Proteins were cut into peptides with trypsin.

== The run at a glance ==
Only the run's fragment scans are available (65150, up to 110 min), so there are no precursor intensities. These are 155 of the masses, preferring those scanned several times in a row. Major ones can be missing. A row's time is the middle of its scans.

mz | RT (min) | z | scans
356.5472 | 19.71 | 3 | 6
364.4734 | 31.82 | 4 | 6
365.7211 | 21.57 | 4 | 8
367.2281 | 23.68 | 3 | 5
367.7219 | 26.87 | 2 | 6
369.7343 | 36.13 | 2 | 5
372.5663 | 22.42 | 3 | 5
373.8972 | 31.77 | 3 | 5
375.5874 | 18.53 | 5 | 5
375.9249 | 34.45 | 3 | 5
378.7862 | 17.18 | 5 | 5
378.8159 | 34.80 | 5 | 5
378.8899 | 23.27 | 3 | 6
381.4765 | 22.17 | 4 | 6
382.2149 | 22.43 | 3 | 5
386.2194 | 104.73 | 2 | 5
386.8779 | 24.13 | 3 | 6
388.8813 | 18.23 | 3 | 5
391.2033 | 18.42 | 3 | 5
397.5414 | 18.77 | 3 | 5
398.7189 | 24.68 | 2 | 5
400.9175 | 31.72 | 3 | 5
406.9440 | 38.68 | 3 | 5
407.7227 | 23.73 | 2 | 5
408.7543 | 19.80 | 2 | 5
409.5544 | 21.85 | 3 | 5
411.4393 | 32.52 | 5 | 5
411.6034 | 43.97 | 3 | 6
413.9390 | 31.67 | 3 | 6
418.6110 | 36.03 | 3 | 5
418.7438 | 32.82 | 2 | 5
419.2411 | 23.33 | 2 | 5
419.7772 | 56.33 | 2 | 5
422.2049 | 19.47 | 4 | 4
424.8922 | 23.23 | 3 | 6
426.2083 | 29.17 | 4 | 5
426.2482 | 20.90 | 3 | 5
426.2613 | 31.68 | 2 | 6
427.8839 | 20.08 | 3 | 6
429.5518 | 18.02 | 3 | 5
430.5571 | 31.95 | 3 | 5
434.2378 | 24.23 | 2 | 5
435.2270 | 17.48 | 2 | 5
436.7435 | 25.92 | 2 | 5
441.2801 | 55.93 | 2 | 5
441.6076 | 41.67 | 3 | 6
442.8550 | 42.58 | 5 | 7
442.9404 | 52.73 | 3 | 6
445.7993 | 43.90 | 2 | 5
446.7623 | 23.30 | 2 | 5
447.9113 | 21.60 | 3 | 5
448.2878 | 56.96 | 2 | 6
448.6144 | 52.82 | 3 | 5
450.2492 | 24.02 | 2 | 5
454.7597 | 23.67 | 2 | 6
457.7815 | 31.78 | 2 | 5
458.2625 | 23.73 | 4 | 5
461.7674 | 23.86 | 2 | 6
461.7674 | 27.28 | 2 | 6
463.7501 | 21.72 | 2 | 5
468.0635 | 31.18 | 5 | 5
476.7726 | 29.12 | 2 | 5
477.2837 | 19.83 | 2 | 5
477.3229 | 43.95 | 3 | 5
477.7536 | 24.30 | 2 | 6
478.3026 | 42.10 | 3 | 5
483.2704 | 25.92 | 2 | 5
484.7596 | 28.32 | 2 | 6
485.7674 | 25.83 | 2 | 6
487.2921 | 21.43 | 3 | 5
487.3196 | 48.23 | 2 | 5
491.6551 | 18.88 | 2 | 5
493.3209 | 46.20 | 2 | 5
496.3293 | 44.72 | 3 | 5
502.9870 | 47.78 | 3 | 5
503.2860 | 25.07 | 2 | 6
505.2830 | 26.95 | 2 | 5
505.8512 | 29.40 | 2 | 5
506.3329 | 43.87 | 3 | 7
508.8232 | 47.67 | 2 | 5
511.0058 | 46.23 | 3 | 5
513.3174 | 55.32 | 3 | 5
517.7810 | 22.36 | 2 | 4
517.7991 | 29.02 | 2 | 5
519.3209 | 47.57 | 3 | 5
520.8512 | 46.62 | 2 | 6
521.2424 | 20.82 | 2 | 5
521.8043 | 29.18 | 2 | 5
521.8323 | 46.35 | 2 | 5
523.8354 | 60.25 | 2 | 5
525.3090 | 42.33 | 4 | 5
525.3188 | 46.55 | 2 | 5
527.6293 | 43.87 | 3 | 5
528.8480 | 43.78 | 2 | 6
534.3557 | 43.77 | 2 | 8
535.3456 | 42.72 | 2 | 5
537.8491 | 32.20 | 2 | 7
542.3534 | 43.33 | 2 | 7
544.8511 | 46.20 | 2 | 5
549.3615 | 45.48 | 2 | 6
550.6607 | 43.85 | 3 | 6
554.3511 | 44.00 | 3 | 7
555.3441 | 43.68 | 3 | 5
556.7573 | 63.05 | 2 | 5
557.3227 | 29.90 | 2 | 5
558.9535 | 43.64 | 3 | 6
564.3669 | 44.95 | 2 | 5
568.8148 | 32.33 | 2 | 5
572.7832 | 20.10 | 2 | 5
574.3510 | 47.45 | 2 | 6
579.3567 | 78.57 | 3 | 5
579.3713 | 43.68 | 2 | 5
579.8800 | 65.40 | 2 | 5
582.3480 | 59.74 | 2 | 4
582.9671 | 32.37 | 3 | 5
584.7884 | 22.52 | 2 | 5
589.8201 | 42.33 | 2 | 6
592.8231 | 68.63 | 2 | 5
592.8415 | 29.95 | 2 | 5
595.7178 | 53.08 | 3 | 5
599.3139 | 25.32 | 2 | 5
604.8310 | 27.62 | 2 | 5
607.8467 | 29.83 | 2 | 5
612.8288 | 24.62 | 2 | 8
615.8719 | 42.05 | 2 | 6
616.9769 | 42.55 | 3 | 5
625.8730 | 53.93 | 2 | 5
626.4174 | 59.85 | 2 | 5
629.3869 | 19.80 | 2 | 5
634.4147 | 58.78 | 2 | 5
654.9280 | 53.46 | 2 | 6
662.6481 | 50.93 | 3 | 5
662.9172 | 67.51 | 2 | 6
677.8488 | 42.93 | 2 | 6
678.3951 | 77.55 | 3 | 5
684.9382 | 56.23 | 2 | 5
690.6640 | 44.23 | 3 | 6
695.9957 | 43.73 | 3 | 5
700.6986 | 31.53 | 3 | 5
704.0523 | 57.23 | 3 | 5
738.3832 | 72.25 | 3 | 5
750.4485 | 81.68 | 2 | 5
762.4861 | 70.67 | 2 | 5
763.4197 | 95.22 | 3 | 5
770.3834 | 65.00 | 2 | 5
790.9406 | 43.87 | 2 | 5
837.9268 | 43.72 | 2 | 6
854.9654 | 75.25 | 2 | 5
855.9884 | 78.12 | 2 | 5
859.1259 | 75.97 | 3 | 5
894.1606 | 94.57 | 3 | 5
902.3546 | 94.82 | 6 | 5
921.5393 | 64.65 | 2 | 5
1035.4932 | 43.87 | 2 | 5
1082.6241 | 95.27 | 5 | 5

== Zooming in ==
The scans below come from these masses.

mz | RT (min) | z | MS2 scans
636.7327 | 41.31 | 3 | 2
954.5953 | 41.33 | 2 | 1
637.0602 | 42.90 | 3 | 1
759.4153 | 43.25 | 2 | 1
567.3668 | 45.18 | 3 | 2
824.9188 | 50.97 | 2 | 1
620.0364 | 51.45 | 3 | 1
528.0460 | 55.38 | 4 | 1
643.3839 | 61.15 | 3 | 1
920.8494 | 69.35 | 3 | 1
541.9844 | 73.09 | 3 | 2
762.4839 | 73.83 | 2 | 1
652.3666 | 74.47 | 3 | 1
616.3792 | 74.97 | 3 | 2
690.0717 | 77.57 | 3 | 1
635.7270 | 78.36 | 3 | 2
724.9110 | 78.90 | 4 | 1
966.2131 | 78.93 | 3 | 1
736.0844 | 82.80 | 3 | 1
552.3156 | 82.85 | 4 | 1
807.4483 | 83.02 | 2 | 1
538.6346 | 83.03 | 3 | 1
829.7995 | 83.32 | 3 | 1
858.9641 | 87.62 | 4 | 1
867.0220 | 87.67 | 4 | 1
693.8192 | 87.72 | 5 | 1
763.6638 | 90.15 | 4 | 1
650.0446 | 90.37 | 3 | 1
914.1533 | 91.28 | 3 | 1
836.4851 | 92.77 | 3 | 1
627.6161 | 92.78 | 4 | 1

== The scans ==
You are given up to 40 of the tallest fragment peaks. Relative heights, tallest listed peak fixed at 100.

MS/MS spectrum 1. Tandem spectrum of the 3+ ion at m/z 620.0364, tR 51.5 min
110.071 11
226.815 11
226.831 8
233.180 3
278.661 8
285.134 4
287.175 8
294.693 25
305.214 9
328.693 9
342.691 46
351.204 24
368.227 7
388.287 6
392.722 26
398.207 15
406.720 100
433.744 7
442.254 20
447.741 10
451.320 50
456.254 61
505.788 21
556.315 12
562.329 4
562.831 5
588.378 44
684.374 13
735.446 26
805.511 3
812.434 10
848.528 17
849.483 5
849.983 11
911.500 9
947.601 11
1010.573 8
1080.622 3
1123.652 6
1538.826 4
What each peak is:
  451.320 y1
  588.378 y2
  294.693 y2^2
  735.446 y3
  368.227 y3^2
  848.528 y4
  947.601 y5
  556.315 b2
  278.661 b2^2
  684.374 b3
  342.691 b3^2
  812.434 b4
  406.720 b4^2
  911.500 b5
  456.254 b5^2
  1010.573 b6
  505.788 b6^2
  1123.652 b7
  562.329 b7^2
  398.207 b4-17^2
  447.741 b5-17^2
  285.134 int(FH)
  110.071 imm(H)
  305.214 intact tag
Peptide call: [+304.2071]-HNQQVVLFHK[+304.2071] (99%)

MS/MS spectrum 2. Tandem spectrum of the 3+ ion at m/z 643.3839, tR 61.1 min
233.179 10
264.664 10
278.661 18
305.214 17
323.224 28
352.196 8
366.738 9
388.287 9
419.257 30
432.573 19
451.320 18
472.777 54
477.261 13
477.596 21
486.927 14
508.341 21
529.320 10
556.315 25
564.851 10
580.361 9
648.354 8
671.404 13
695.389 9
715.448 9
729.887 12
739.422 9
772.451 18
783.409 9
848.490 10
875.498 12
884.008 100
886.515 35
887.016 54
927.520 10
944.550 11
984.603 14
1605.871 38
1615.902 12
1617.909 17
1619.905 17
What each peak is:
  451.320 y1
  508.341 y2
  671.404 y3
  772.451 y4
  984.603 y6
  366.738 b4^2
  944.550 b6
  472.777 b6^2
  529.320 b7^2
  739.422 b11^2
  715.448 b4-17
  927.520 b6-17
  305.214 intact tag
Peptide call: [+304.2071]-TGIRPDLVTYGK[+304.2071] (99%)

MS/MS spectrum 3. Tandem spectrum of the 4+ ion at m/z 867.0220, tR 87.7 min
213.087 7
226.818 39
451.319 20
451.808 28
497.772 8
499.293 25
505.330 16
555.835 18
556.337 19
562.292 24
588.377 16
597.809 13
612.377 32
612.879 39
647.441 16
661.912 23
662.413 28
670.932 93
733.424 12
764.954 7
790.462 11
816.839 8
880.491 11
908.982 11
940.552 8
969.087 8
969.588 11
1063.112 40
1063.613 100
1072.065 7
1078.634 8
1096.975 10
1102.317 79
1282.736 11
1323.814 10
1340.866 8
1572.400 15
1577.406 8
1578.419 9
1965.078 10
What each peak is:
  451.319 y1
  647.441 y3
  451.808 y5^2
  1340.866 y9
  670.932 y9^2
  969.087 y15^2
  790.462 b5
  764.954 b11^2
  1063.112 b17^2
  662.413 y9-17^2
  969.588 y15^2 13C
  1063.613 b17^2 13C
Peptide call: [+304.2071]-SEGVIVEQIIRPTGLIDPIVEVRPVK[+304.2071] (60%)

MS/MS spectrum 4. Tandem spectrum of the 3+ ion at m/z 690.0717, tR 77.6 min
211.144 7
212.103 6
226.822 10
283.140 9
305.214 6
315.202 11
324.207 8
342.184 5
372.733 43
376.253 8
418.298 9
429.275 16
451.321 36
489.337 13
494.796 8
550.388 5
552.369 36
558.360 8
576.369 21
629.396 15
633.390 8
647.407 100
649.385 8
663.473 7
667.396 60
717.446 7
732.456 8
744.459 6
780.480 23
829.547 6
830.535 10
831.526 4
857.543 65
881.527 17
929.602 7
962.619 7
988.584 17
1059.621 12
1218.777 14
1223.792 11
What each peak is:
  451.321 y1
  552.369 y2
  667.396 y3
  780.480 y4
  881.527 y5
  376.253 b1
  489.337 b2
  576.369 b3
  647.407 b4
  744.459 b5
  857.543 b6
  988.584 b7
  1059.621 b8
  649.385 y3-18
  558.360 b3-18
  629.396 b4-18
  829.547 a6
  211.144 int(PL)
  342.184 int(PLM)
  305.214 intact tag
Peptide call: [+304.2071]-ALSAPLMAQTIDTK[+304.2071] (99%)

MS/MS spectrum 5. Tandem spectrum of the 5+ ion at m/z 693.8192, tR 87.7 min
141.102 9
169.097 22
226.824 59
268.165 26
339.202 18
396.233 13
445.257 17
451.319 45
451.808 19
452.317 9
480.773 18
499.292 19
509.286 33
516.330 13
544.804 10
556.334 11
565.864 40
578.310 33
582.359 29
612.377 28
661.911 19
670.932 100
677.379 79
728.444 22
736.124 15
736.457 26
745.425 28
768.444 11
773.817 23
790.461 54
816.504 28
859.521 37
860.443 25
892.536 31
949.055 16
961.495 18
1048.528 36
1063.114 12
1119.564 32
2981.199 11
What each peak is:
  451.319 y1
  451.808 y5^2
  516.330 y6^2
  565.864 y7^2
  670.932 y9^2
  728.444 y10^2
  736.124 y17^3
  773.817 y18^3
  816.504 y19^3
  859.521 y20^3
  892.536 y21^3
  578.310 b3
  677.379 b4
  790.461 b5
  949.055 b15^2
  1063.114 b17^2
  736.457 y17^3 13C
Peptide call: [+304.2071]-SEGVIVEQIIRPTGLIDPIVEVRPVK[+304.2071] (99%)

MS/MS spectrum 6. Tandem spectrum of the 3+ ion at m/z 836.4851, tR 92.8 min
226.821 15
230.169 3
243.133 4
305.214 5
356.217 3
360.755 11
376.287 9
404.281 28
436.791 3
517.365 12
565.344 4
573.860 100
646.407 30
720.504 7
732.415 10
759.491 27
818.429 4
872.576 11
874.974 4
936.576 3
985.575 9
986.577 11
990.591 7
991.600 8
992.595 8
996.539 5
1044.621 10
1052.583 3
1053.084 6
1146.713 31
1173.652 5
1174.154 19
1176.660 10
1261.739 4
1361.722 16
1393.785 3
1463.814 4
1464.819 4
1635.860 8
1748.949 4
What each peak is:
  720.504 y3
  360.755 y3^2
  936.576 y5
  1146.713 y7
  573.860 y7^2
  1261.739 y8
  1463.814 y10
  732.415 y10^2
  1635.860 y12
  818.429 y12^2
  1748.949 y13
  874.974 y13^2
  1052.583 y16^2
  404.281 b1
  517.365 b2
  646.407 b3
  759.491 b4
  872.576 b5
  1044.621 b7
  1361.722 b10
  565.344 y7-17^2
  376.287 a1
  243.133 int(IE)
  356.217 int(IEI)
  305.214 intact tag
  1053.084 y16^2 13C
  1464.819 y10 13C
Peptide call: [+304.2071]-VIEIIGDAMDPLTDLK[+304.2071]R (99%)

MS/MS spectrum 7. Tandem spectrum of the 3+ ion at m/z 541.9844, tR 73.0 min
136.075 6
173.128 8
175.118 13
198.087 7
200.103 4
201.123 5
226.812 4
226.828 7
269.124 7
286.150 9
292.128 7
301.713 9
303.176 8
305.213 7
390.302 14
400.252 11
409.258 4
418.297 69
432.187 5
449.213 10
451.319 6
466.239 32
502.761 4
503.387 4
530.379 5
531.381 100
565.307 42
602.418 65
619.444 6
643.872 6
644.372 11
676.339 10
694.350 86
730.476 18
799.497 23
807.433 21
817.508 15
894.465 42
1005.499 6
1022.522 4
What each peak is:
  175.118 y1
  303.176 y2
  466.239 y3
  565.307 y4
  694.350 y5
  807.433 y6
  894.465 y7
  1022.522 y8
  418.297 b1
  531.381 b2
  602.418 b3
  730.476 b4
  817.508 b5
  286.150 y2-17
  449.213 y3-17
  676.339 y5-18
  1005.499 y8-17
  502.761 y8-18^2
  799.497 b5-18
  390.302 a1
  503.387 a2
  173.128 int(SI-28)
  200.103 int(AQ)
  201.123 int(SI)
  292.128 int(YQ)
  136.075 imm(Y)
  305.213 intact tag
Peptide call: [+304.2071]-ILAQSIEVYQR (99%)

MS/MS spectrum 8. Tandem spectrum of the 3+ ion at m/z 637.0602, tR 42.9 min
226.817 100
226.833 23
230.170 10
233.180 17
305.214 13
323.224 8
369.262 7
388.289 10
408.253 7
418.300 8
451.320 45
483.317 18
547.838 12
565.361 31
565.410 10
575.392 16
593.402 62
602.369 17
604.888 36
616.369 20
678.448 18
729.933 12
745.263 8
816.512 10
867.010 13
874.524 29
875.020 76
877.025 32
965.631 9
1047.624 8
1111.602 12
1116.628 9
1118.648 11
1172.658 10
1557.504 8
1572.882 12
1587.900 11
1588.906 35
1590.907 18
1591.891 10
What each peak is:
  451.320 y1
  565.361 y2
  678.448 y3
  408.253 y4^2
  1172.658 y7
  369.262 b1^2
  965.631 b3
  483.317 b3^2
  547.838 b4^2
  616.369 b5^2
  729.933 b7^2
  305.214 intact tag
Peptide call: [+304.2071]-K[+304.2071]VQ[+0.9840]EHLNK[+304.2071] (98%)

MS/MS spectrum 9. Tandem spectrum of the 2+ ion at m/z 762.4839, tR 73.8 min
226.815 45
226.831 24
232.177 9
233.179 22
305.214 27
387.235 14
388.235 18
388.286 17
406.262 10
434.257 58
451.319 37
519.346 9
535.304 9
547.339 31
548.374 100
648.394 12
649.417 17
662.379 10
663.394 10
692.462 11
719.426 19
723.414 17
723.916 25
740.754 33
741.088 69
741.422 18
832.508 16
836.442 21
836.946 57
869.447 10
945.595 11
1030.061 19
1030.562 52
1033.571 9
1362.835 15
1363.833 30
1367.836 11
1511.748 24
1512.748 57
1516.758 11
What each peak is:
  451.319 y1
  692.462 y3
  434.257 b1
  535.304 b2
  648.394 b3
  719.426 b4
  832.508 b5
  945.595 b6
  406.262 a1
  305.214 intact tag
Peptide call: [+304.2071]-ETLALLQK[+304.2071] (99%)

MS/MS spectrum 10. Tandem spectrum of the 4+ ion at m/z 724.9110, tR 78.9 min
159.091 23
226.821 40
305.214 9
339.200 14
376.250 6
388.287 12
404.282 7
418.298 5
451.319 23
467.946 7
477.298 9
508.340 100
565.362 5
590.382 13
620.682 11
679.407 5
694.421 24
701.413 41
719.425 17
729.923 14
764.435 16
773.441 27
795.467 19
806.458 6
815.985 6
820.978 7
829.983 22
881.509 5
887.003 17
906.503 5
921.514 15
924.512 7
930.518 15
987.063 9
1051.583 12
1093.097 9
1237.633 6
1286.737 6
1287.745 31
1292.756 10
What each peak is:
  451.319 y1
  508.340 y2
  694.421 y3
  795.467 y4
  924.512 y5
  376.250 b1
  477.298 b2
  590.382 b3
  719.425 b4
  806.458 b5
  701.413 b7^2
  729.923 b8^2
  773.441 b9^2
  829.983 b10^2
  887.003 b11^2
  930.518 b12^2
  987.063 b13^2
  1051.583 b14^2
  339.200 y3-17^2
  906.503 y5-18
  764.435 b9-18^2
  820.978 b10-18^2
  921.514 b12-18^2
  1093.097 b15-18^2
  159.091 imm(W)
  305.214 intact tag
Peptide call: [+304.2071]-ATIESYK[+304.2071]GSINSLETWGK[+304.2071] (99%)

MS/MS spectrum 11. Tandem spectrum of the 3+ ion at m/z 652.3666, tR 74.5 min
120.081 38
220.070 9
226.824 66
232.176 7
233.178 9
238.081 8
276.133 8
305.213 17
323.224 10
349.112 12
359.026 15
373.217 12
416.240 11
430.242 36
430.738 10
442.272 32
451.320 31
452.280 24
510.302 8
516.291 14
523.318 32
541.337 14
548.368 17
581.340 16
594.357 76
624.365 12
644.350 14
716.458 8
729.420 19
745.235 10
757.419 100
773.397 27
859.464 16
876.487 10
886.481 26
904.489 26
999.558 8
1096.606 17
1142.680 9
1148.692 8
What each peak is:
  516.291 y4
  644.350 y5
  773.397 y6
  886.481 y7
  999.558 y8
  1096.606 y9
  757.419 y13^2
  442.272 b1
  541.337 b2
  373.217 b4^2
  859.464 b5
  430.242 b5^2
  523.318 b2-18
  120.081 imm(F)
  305.213 intact tag
Peptide call: [+304.2071]-HVFGNPLIQ[+0.9840]QPLMR (95%)

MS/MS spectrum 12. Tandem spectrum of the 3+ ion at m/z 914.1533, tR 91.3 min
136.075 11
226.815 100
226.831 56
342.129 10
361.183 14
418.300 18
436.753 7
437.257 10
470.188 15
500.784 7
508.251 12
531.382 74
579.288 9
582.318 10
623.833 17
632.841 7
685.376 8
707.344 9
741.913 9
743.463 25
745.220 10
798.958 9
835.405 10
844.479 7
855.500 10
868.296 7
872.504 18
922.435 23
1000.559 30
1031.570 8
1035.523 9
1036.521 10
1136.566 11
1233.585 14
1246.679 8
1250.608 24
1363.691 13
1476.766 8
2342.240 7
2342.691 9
What each peak is:
  361.183 y3
  508.251 y4
  579.288 y5
  707.344 y6
  835.405 y7
  922.435 y8
  1035.523 y9
  1136.566 y10
  1250.608 y11
  1363.691 y12
  1476.766 y13
  418.300 b1
  531.382 b2
  743.463 b4
  872.504 b5
  1000.559 b6
  1233.585 y11-17
  1246.679 b8-18
  342.129 int(PDE)
  470.188 int(PDEQ)
  136.075 imm(Y)
  1036.521 y9 13C
Peptide call: [+304.2071]-LLPDEQYTLLNTLSQQAFGER (99%)

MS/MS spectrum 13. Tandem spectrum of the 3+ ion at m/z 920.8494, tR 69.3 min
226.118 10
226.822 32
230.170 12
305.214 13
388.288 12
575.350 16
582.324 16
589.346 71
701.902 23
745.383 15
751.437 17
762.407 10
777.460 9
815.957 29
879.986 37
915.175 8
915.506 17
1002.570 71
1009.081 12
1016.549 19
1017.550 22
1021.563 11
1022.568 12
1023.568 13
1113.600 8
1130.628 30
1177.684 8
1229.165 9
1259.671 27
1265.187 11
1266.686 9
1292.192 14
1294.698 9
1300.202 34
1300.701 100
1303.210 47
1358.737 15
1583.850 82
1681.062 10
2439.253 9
What each peak is:
  777.460 y6
  1002.570 y8
  1130.628 y9
  1259.671 y10
  1358.737 y11
  1583.850 y13
  582.324 b3
  745.383 b4
  1177.684 b5
  589.346 b5^2
  701.902 b7^2
  751.437 b8^2
  815.957 b9^2
  879.986 b10^2
  1113.600 y9-17
  915.175 parent-17^3
  226.118 int(PQ)
  305.214 intact tag
  915.506 parent-17^3 13C
Peptide call: [+304.2071]-GGYYK[+304.2071]PQVEQPQYNLLVR (90%)

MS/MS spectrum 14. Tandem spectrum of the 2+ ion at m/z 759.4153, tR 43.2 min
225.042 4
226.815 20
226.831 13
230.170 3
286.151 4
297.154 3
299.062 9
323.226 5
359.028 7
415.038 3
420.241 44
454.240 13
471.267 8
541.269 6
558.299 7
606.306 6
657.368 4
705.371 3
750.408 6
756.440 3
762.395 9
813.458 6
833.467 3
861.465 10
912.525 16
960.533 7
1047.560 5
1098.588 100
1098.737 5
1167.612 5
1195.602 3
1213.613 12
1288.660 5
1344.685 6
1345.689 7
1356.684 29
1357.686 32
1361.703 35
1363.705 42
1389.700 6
What each peak is:
  471.267 y4
  558.299 y5
  657.368 y6
  756.440 y7
  813.458 y8
  912.525 y9
  1098.588 y11
  420.241 b1
  606.306 b3
  705.371 b4
  762.395 b5
  861.465 b6
  960.533 b7
  1047.560 b8
  286.151 y2-17
  454.240 y4-17
  541.269 y5-17
  833.467 a6
  750.408 parent-18^2
  297.154 int(PAQ)
Peptide call: [+304.2071]-N[+0.9840]GEVGVVSPAQR (99%)

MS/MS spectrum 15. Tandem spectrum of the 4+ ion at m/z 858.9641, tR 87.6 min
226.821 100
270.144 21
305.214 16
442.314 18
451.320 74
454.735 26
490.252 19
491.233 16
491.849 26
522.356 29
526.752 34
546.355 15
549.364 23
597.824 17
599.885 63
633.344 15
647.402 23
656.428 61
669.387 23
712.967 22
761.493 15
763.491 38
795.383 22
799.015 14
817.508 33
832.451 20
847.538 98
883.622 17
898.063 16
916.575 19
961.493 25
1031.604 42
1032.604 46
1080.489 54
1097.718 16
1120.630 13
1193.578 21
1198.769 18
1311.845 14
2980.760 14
What each peak is:
  451.320 y1
  883.622 y2
  442.314 y2^2
  491.849 y3^2
  1198.769 y5
  599.885 y5^2
  1311.845 y6
  656.428 y6^2
  712.967 y7^2
  817.508 y9-17^2
  305.214 intact tag
Peptide call: [+304.2071]-VSGGSYEYFEGMGLPELISEVK[+304.2071]K[+304.2071] selected as M+1 (85%)

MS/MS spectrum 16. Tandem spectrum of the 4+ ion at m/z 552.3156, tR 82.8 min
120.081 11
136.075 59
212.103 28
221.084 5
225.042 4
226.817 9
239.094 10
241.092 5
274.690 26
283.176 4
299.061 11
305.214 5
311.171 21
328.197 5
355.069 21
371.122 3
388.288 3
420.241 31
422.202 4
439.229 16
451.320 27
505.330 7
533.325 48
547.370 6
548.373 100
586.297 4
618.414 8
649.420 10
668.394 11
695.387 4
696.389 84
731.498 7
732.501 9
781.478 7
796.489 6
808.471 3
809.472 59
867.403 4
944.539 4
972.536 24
What each peak is:
  451.320 y1
  548.373 y2
  274.690 y2^2
  649.420 y3
  796.489 y4
  420.241 b1
  533.325 b2
  696.389 b3
  809.472 b4
  972.536 b5
  505.330 a2
  668.394 a3
  781.478 a4
  944.539 a5
  212.103 int(PN)
  311.171 int(PNV)
  439.229 int(PNVQ)
  586.297 int(PNVQF)
  120.081 imm(F)
  136.075 imm(Y)
  305.214 intact tag
Peptide call: [+304.2071]-DIYLYPNVQFTPK[+304.2071] (99%)

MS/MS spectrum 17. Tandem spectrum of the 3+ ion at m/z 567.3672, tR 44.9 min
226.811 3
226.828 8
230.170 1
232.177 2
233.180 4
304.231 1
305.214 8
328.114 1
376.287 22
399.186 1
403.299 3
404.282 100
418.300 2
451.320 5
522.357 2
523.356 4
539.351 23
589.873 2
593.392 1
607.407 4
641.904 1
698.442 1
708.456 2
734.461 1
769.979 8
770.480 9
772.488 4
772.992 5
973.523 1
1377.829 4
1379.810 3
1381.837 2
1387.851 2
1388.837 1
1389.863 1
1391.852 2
What each peak is:
  451.320 y1
  522.357 y2
  593.392 y3
  641.904 y6^2
  418.300 b1
  589.873 b5^2
  305.214 intact tag
Peptide call: [+304.2071]-LK[+304.2071]Q[+0.9840]QAAK[+304.2071] (40%) / [+304.2071]-LK[+304.2071]QQ[+0.9840]AAK[+304.2071] (35%)
These differ only in where the modification sits.

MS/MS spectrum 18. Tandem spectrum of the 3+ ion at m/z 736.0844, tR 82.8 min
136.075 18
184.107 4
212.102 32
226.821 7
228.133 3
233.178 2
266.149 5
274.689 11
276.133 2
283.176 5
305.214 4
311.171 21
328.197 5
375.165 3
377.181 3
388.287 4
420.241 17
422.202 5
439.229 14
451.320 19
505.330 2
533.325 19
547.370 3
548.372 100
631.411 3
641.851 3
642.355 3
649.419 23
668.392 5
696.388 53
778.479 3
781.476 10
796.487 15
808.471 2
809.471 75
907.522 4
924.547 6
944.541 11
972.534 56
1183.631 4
The same neutral mass as scan 16, at another charge and at about the same time. The peaks in common include that scan's b3, b4, b5, y1, y2, y2^2, y3 and y4.
What each peak is:
  451.320 y1
  548.372 y2
  274.689 y2^2
  649.419 y3
  796.487 y4
  924.547 y5
  420.241 b1
  533.325 b2
  696.388 b3
  809.471 b4
  972.534 b5
  1183.631 b7
  631.411 y3-18
  778.479 y4-18
  907.522 y5-17
  505.330 a2
  668.392 a3
  781.476 a4
  944.541 a5
  184.107 int(PN-28)
  212.102 int(PN)
  228.133 int(VQ)
  276.133 int(QF)
  311.171 int(PNV)
  375.165 int(YPN)
  377.181 int(QFT)
  439.229 int(PNVQ)
  136.075 imm(Y)
  305.214 intact tag
Peptide call: [+304.2071]-DIYLYPNVQFTPK[+304.2071] (99%)

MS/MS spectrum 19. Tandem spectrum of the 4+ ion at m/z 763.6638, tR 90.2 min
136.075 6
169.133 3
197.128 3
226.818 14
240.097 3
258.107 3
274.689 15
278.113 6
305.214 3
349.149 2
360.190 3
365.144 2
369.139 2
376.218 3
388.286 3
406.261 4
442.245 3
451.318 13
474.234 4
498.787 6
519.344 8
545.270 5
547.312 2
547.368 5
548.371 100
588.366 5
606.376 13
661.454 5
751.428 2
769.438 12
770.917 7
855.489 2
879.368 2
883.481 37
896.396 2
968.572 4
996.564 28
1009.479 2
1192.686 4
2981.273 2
What each peak is:
  451.318 y1
  548.371 y2
  274.689 y2^2
  661.454 y3
  406.261 b1
  519.344 b2
  606.376 b3
  769.438 b4
  883.481 b5
  996.564 b6
  1192.686 b8
  588.366 b3-18
  751.428 b4-18
  855.489 a5
  968.572 a6
  169.133 int(PV-28)
  197.128 int(PV)
  240.097 int(EQ-18)
  258.107 int(EQ)
  278.113 int(YN)
  349.149 int(YNA)
  360.190 int(PVY)
  365.144 int(SYN)
  474.234 int(PVYN)
  545.270 int(PVYNA)
  136.075 imm(Y)
  305.214 intact tag
Peptide call: [+304.2071]-TISYNLPVYNAFGM[+15.9949]IEQEIPK[+304.2071] (99%)

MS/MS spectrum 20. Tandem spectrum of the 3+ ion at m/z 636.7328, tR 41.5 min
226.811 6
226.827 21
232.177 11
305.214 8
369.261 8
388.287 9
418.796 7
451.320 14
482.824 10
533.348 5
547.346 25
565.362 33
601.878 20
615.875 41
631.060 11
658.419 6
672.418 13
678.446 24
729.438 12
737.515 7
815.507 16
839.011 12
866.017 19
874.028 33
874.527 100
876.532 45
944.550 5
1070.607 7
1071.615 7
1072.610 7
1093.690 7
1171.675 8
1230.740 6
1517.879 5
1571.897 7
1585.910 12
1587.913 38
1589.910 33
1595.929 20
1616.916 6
Relative to scan 8, the neutral mass is about 0.98 Da lighter. Shared peaks include that scan's b1^2, y1, y2 and y3. Moved by the same mass, divided by the ion's charge: that scan's b3^2 to 482.824, b4^2 to 547.346, b5^2 to 615.875, b7^2 to 729.438, y7 to 1171.675.
What each peak is:
  451.320 y1
  565.362 y2
  678.446 y3
  815.507 y4
  944.550 y5
  1072.610 y6
  1171.675 y7
  737.515 b1
  369.261 b1^2
  418.796 b2^2
  482.824 b3^2
  1093.690 b4
  547.346 b4^2
  1230.740 b5
  615.875 b5^2
  672.418 b6^2
  729.438 b7^2
  631.060 parent-17^3
  305.214 intact tag
Peptide call: [+304.2071]-K[+304.2071]VQEHLNK[+304.2071] (99%)

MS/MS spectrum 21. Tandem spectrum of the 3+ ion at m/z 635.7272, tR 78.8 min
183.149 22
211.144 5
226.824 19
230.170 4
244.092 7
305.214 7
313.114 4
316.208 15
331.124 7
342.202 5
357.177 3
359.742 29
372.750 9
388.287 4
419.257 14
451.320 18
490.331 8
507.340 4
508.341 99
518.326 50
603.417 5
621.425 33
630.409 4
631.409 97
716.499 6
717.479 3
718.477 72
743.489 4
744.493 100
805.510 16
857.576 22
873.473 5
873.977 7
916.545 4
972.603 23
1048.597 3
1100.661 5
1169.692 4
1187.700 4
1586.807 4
What each peak is:
  451.320 y1
  508.341 y2
  621.425 y3
  718.477 y4
  359.742 y4^2
  805.510 y5
  1048.597 y7
  419.257 b1
  518.326 b2
  631.409 b3
  744.493 b4
  857.576 b5
  972.603 b6
  1100.661 b7
  1187.700 b8
  916.545 y6-17
  1169.692 b8-18
  490.331 a2
  603.417 a3
  716.499 a4
  183.149 int(PI-28)
  211.144 int(PI)
  244.092 int(DQ)
  313.114 int(DQS-18)
  331.124 int(DQS)
  342.202 int(LID)
  357.177 int(IDQ)
  305.214 intact tag
Peptide call: [+304.2071]-NVLLIDQSPIGK[+304.2071] (99%)

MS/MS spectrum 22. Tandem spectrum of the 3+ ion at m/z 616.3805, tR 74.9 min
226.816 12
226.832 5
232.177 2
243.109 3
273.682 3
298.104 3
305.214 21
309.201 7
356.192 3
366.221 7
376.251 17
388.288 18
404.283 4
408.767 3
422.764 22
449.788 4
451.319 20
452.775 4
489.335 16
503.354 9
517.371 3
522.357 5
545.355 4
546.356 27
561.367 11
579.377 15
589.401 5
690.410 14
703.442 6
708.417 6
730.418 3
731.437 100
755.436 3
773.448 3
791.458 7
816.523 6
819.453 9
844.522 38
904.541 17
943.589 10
What each peak is:
  451.319 y1
  522.357 y2
  579.377 y3
  708.417 y4
  791.458 y5
  904.541 y6
  452.775 y6^2
  376.251 b1
  489.335 b2
  546.356 b3
  731.437 b5
  844.522 b6
  943.589 b7
  561.367 y3-18
  690.410 y4-18
  773.448 y5-18
  703.442 a5
  816.523 a6
  243.109 int(GAN)
  356.192 int(LGAN)
  305.214 intact tag
Peptide call: [+304.2071]-ALGANLVLT[-18.0106]EGAK[+304.2071] (80%) / [+304.2071]-ALGANLVLTE[-18.0106]GAK[+304.2071] (10%)
These differ only in where the modification sits.

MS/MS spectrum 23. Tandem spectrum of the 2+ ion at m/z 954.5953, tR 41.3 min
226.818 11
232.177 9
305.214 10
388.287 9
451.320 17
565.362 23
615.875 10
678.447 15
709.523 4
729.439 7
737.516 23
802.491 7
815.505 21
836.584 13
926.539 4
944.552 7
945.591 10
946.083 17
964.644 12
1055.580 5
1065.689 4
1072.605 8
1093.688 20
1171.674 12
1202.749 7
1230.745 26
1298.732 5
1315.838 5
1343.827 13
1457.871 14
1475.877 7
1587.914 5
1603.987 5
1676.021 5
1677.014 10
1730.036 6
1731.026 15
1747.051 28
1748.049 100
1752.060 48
Same neutral mass as scan 20, in a different charge state and at about the same time. Shared peaks include that scan's b7^2, y1, y2, y3, y4, y5, y6 and y7.
What each peak is:
  451.320 y1
  565.362 y2
  678.447 y3
  815.505 y4
  944.552 y5
  1072.605 y6
  1171.674 y7
  737.516 b1
  836.584 b2
  964.644 b3
  1093.688 b4
  1230.745 b5
  615.875 b5^2
  1343.827 b6
  1457.871 b7
  729.439 b7^2
  926.539 y5-18
  1055.580 y6-17
  709.523 a1
  1065.689 a4
  1202.749 a5
  1315.838 a6
  945.591 parent-18^2
  946.083 parent-17^2
  305.214 intact tag
Peptide call: [+304.2071]-K[+304.2071]VQEHLNK[+304.2071] (99%)

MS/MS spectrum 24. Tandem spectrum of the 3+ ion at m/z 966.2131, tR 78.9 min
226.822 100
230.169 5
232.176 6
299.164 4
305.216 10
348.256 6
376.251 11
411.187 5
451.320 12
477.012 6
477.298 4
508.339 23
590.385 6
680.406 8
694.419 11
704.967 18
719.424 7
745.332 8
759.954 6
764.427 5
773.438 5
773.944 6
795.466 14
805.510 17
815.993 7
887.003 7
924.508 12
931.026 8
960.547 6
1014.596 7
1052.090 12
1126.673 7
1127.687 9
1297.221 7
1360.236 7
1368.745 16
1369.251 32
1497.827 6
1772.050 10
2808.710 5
Same neutral mass as scan 10, at another charge and at about the same time. Recurring here: that scan's b4, b9^2, b11^2, y1, y2, y3, y4 and y5.
What each peak is:
  451.320 y1
  508.339 y2
  694.419 y3
  795.466 y4
  924.508 y5
  376.251 b1
  477.298 b2
  590.385 b3
  719.424 b4
  773.438 b9^2
  887.003 b11^2
  764.427 b9-18^2
  348.256 a1
  305.216 intact tag
  773.944 b9^2 13C
Peptide call: [+304.2071]-ATIESYK[+304.2071]GSINSLETWGK[+304.2071] (99%)

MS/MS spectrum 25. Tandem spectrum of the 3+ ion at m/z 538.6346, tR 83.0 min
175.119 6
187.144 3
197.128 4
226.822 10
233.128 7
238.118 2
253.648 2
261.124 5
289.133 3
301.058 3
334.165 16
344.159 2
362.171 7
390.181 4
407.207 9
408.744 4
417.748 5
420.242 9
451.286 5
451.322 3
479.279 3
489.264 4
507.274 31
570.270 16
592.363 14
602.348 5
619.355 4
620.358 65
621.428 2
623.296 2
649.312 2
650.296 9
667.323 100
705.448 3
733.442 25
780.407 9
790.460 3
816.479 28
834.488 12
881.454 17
What each peak is:
  175.119 y1
  407.207 y3
  570.270 y4
  667.323 y5
  334.165 y5^2
  780.407 y6
  881.454 y7
  420.242 b1
  507.274 b2
  620.358 b3
  733.442 b4
  834.488 b5
  289.133 y2-17
  390.181 y3-17
  649.312 y5-18
  650.296 y5-17
  489.264 b2-18
  602.348 b3-18
  816.479 b5-18
  479.279 a2
  592.363 a3
  705.448 a4
  233.128 int(PY-28)
  261.124 int(PY)
  344.159 int(PYT-18)
  362.171 int(PYT)
Peptide call: [+304.2071]-DSLLTLPYTMR (99%)

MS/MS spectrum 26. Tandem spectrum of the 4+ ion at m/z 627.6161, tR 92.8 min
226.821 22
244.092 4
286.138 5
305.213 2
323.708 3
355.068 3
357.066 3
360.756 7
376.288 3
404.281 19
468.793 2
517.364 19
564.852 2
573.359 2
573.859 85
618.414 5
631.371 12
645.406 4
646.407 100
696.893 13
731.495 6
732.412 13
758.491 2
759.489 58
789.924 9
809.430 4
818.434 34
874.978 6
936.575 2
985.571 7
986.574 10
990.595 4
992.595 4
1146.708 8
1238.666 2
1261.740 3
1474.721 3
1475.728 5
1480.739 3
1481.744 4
Same neutral mass as scan 6, in a different charge state and at about the same time. Shared peaks include that scan's y3^2, y5, y7, y7^2, y8, y10^2, y12^2 and y13^2.
What each peak is:
  360.756 y3^2
  936.575 y5
  468.793 y5^2
  1146.708 y7
  573.859 y7^2
  1261.740 y8
  631.371 y8^2
  696.893 y9^2
  732.412 y10^2
  789.924 y11^2
  818.434 y12^2
  874.978 y13^2
  404.281 b1
  517.364 b2
  646.407 b3
  759.489 b4
  564.852 y7-18^2
  809.430 y12-18^2
  376.288 a1
  618.414 a3
  731.495 a4
  244.092 int(GDA)
  286.138 int(IGD)
  305.213 intact tag
Peptide call: [+304.2071]-VIEIIGDAMDPLTDLK[+304.2071]R (99%)

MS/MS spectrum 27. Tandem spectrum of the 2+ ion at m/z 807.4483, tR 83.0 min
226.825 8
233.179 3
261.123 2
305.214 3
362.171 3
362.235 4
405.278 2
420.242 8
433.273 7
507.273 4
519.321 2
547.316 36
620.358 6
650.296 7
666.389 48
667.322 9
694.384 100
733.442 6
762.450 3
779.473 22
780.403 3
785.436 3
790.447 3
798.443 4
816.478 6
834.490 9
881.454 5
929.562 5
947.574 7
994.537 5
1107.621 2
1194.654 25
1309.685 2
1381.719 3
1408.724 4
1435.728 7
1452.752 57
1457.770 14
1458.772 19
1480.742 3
The same neutral mass as scan 25, at another charge and at about the same time. Recurring here: that scan's b1, b2, b3, b4, b5, y5, y6 and y7.
What each peak is:
  667.322 y5
  780.403 y6
  881.454 y7
  994.537 y8
  1107.621 y9
  1194.654 y10
  420.242 b1
  507.273 b2
  620.358 b3
  733.442 b4
  834.490 b5
  947.574 b6
  650.296 y5-17
  816.478 b5-18
  929.562 b6-18
  798.443 parent-18^2
  362.171 int(PYT)
  305.214 intact tag
Peptide call: [+304.2071]-DSLLTLPYTMR (99%)

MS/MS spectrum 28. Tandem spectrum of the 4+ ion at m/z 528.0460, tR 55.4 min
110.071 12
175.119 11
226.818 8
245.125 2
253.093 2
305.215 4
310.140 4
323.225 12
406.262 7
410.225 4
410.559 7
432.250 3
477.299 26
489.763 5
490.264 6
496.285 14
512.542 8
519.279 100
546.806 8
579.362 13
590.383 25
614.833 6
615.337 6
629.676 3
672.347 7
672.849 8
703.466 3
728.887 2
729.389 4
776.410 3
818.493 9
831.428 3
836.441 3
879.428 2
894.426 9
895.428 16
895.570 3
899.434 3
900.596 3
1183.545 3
What each peak is: none made
Peptide call: no reliable match

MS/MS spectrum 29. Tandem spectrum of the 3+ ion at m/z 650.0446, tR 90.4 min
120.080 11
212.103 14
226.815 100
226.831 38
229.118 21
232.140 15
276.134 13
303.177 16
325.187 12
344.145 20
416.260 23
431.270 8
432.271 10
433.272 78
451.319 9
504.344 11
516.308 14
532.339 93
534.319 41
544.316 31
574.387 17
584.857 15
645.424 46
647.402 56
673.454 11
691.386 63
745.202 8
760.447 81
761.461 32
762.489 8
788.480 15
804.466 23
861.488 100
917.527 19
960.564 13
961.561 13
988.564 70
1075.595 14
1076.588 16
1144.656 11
What each peak is:
  232.140 y2
  303.177 y3
  416.260 y4
  544.316 y5
  691.386 y6
  804.466 y7
  861.488 y8
  960.564 y9
  1075.595 y10
  433.272 b1
  532.339 b2
  645.424 b3
  760.447 b4
  988.564 b6
  1144.656 b8
  504.344 a2
  229.118 int(ID)
  276.134 int(FQ)
  344.145 int(DLD)
  120.080 imm(F)
  961.561 y9 13C
Peptide call: [+304.2071]-QVIDLDVGLFQLAGR (99%)

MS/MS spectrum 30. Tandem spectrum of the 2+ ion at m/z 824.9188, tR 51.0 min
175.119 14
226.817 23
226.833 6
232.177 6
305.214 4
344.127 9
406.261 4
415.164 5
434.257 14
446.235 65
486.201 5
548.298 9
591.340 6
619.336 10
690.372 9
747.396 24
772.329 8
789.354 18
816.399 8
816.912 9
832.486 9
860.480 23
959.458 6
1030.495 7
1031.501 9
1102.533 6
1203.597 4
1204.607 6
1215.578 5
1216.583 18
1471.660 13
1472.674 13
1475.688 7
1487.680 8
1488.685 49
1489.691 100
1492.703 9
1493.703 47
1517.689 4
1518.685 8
What each peak is:
  175.119 y1
  446.235 y4
  789.354 y7
  959.458 y9
  1030.495 y10
  1215.578 y12
  434.257 b1
  548.298 b2
  619.336 b3
  690.372 b4
  747.396 b5
  860.480 b6
  1203.597 b9
  772.329 y7-17
  406.261 a1
  591.340 a3
  832.486 a6
  816.399 parent-17^2
  344.127 int(PMD)
  415.164 int(PMDA)
  486.201 int(PMDAA)
  305.214 intact tag
  1031.501 y10 13C
Peptide call: [+304.2071]-ENAAGIPMDAAER (99%)

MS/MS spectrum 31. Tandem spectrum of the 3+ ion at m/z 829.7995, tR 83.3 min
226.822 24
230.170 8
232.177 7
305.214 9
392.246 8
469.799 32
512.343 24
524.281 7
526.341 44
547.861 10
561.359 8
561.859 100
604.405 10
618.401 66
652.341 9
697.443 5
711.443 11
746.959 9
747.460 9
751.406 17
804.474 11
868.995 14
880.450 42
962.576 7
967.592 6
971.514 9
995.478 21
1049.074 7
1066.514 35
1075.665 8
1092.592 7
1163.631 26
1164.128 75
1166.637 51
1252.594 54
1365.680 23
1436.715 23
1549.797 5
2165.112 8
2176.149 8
What each peak is:
  524.281 y4
  652.341 y5
  751.406 y6
  880.450 y7
  995.478 y8
  1066.514 y9
  1252.594 y10
  1365.680 y11
  1436.715 y12
  1549.797 y13
  392.246 b1
  469.799 b3^2
  526.341 b4^2
  561.859 b5^2
  618.401 b6^2
  711.443 b7^2
  746.959 b8^2
  804.474 b9^2
  868.995 b10^2
  305.214 intact tag
  747.460 b8^2 13C
Peptide call: [+304.2071]-SK[+304.2071]NIAIWADEVQTFTR (99%)

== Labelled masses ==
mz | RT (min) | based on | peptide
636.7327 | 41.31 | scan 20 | [+304.2071]-K[+304.2071]VQEHLNK[+304.2071]
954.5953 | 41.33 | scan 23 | [+304.2071]-K[+304.2071]VQEHLNK[+304.2071]
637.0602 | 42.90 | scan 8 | [+304.2071]-K[+304.2071]VQ[+0.9840]EHLNK[+304.2071]
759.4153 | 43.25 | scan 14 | [+304.2071]-N[+0.9840]GEVGVVSPAQR
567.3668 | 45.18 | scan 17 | [+304.2071]-LK[+304.2071]Q[+0.9840]QAAK[+304.2071] (only a guess)
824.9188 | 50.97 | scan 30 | [+304.2071]-ENAAGIPMDAAER
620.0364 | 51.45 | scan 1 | [+304.2071]-HNQQVVLFHK[+304.2071]
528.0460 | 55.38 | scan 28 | no label
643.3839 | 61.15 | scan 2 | [+304.2071]-TGIRPDLVTYGK[+304.2071]
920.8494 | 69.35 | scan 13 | [+304.2071]-GGYYK[+304.2071]PQVEQPQYNLLVR
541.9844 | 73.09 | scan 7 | [+304.2071]-ILAQSIEVYQR
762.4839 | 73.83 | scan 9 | [+304.2071]-ETLALLQK[+304.2071]
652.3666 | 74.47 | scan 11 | [+304.2071]-HVFGNPLIQ[+0.9840]QPLMR
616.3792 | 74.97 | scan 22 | [+304.2071]-ALGANLVLT[-18.0106]EGAK[+304.2071] (site uncertain)
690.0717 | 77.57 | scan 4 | [+304.2071]-ALSAPLMAQTIDTK[+304.2071]
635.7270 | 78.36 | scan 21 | [+304.2071]-NVLLIDQSPIGK[+304.2071]
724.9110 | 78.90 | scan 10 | [+304.2071]-ATIESYK[+304.2071]GSINSLETWGK[+304.2071]
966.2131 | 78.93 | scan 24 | [+304.2071]-ATIESYK[+304.2071]GSINSLETWGK[+304.2071]
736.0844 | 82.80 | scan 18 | [+304.2071]-DIYLYPNVQFTPK[+304.2071]
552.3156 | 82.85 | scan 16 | [+304.2071]-DIYLYPNVQFTPK[+304.2071]
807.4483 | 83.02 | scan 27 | [+304.2071]-DSLLTLPYTMR
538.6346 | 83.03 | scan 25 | [+304.2071]-DSLLTLPYTMR
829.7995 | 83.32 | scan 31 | [+304.2071]-SK[+304.2071]NIAIWADEVQTFTR
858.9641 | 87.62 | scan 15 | [+304.2071]-VSGGSYEYFEGMGLPELISEVK[+304.2071]K[+304.2071] selected as M+1
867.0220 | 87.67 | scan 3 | [+304.2071]-SEGVIVEQIIRPTGLIDPIVEVRPVK[+304.2071] (uncertain)
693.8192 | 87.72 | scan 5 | [+304.2071]-SEGVIVEQIIRPTGLIDPIVEVRPVK[+304.2071]
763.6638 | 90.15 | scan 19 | [+304.2071]-TISYNLPVYNAFGM[+15.9949]IEQEIPK[+304.2071]
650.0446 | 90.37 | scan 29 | [+304.2071]-QVIDLDVGLFQLAGR
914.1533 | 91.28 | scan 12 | [+304.2071]-LLPDEQYTLLNTLSQQAFGER
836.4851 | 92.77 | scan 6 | [+304.2071]-VIEIIGDAMDPLTDLK[+304.2071]R
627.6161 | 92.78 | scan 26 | [+304.2071]-VIEIIGDAMDPLTDLK[+304.2071]R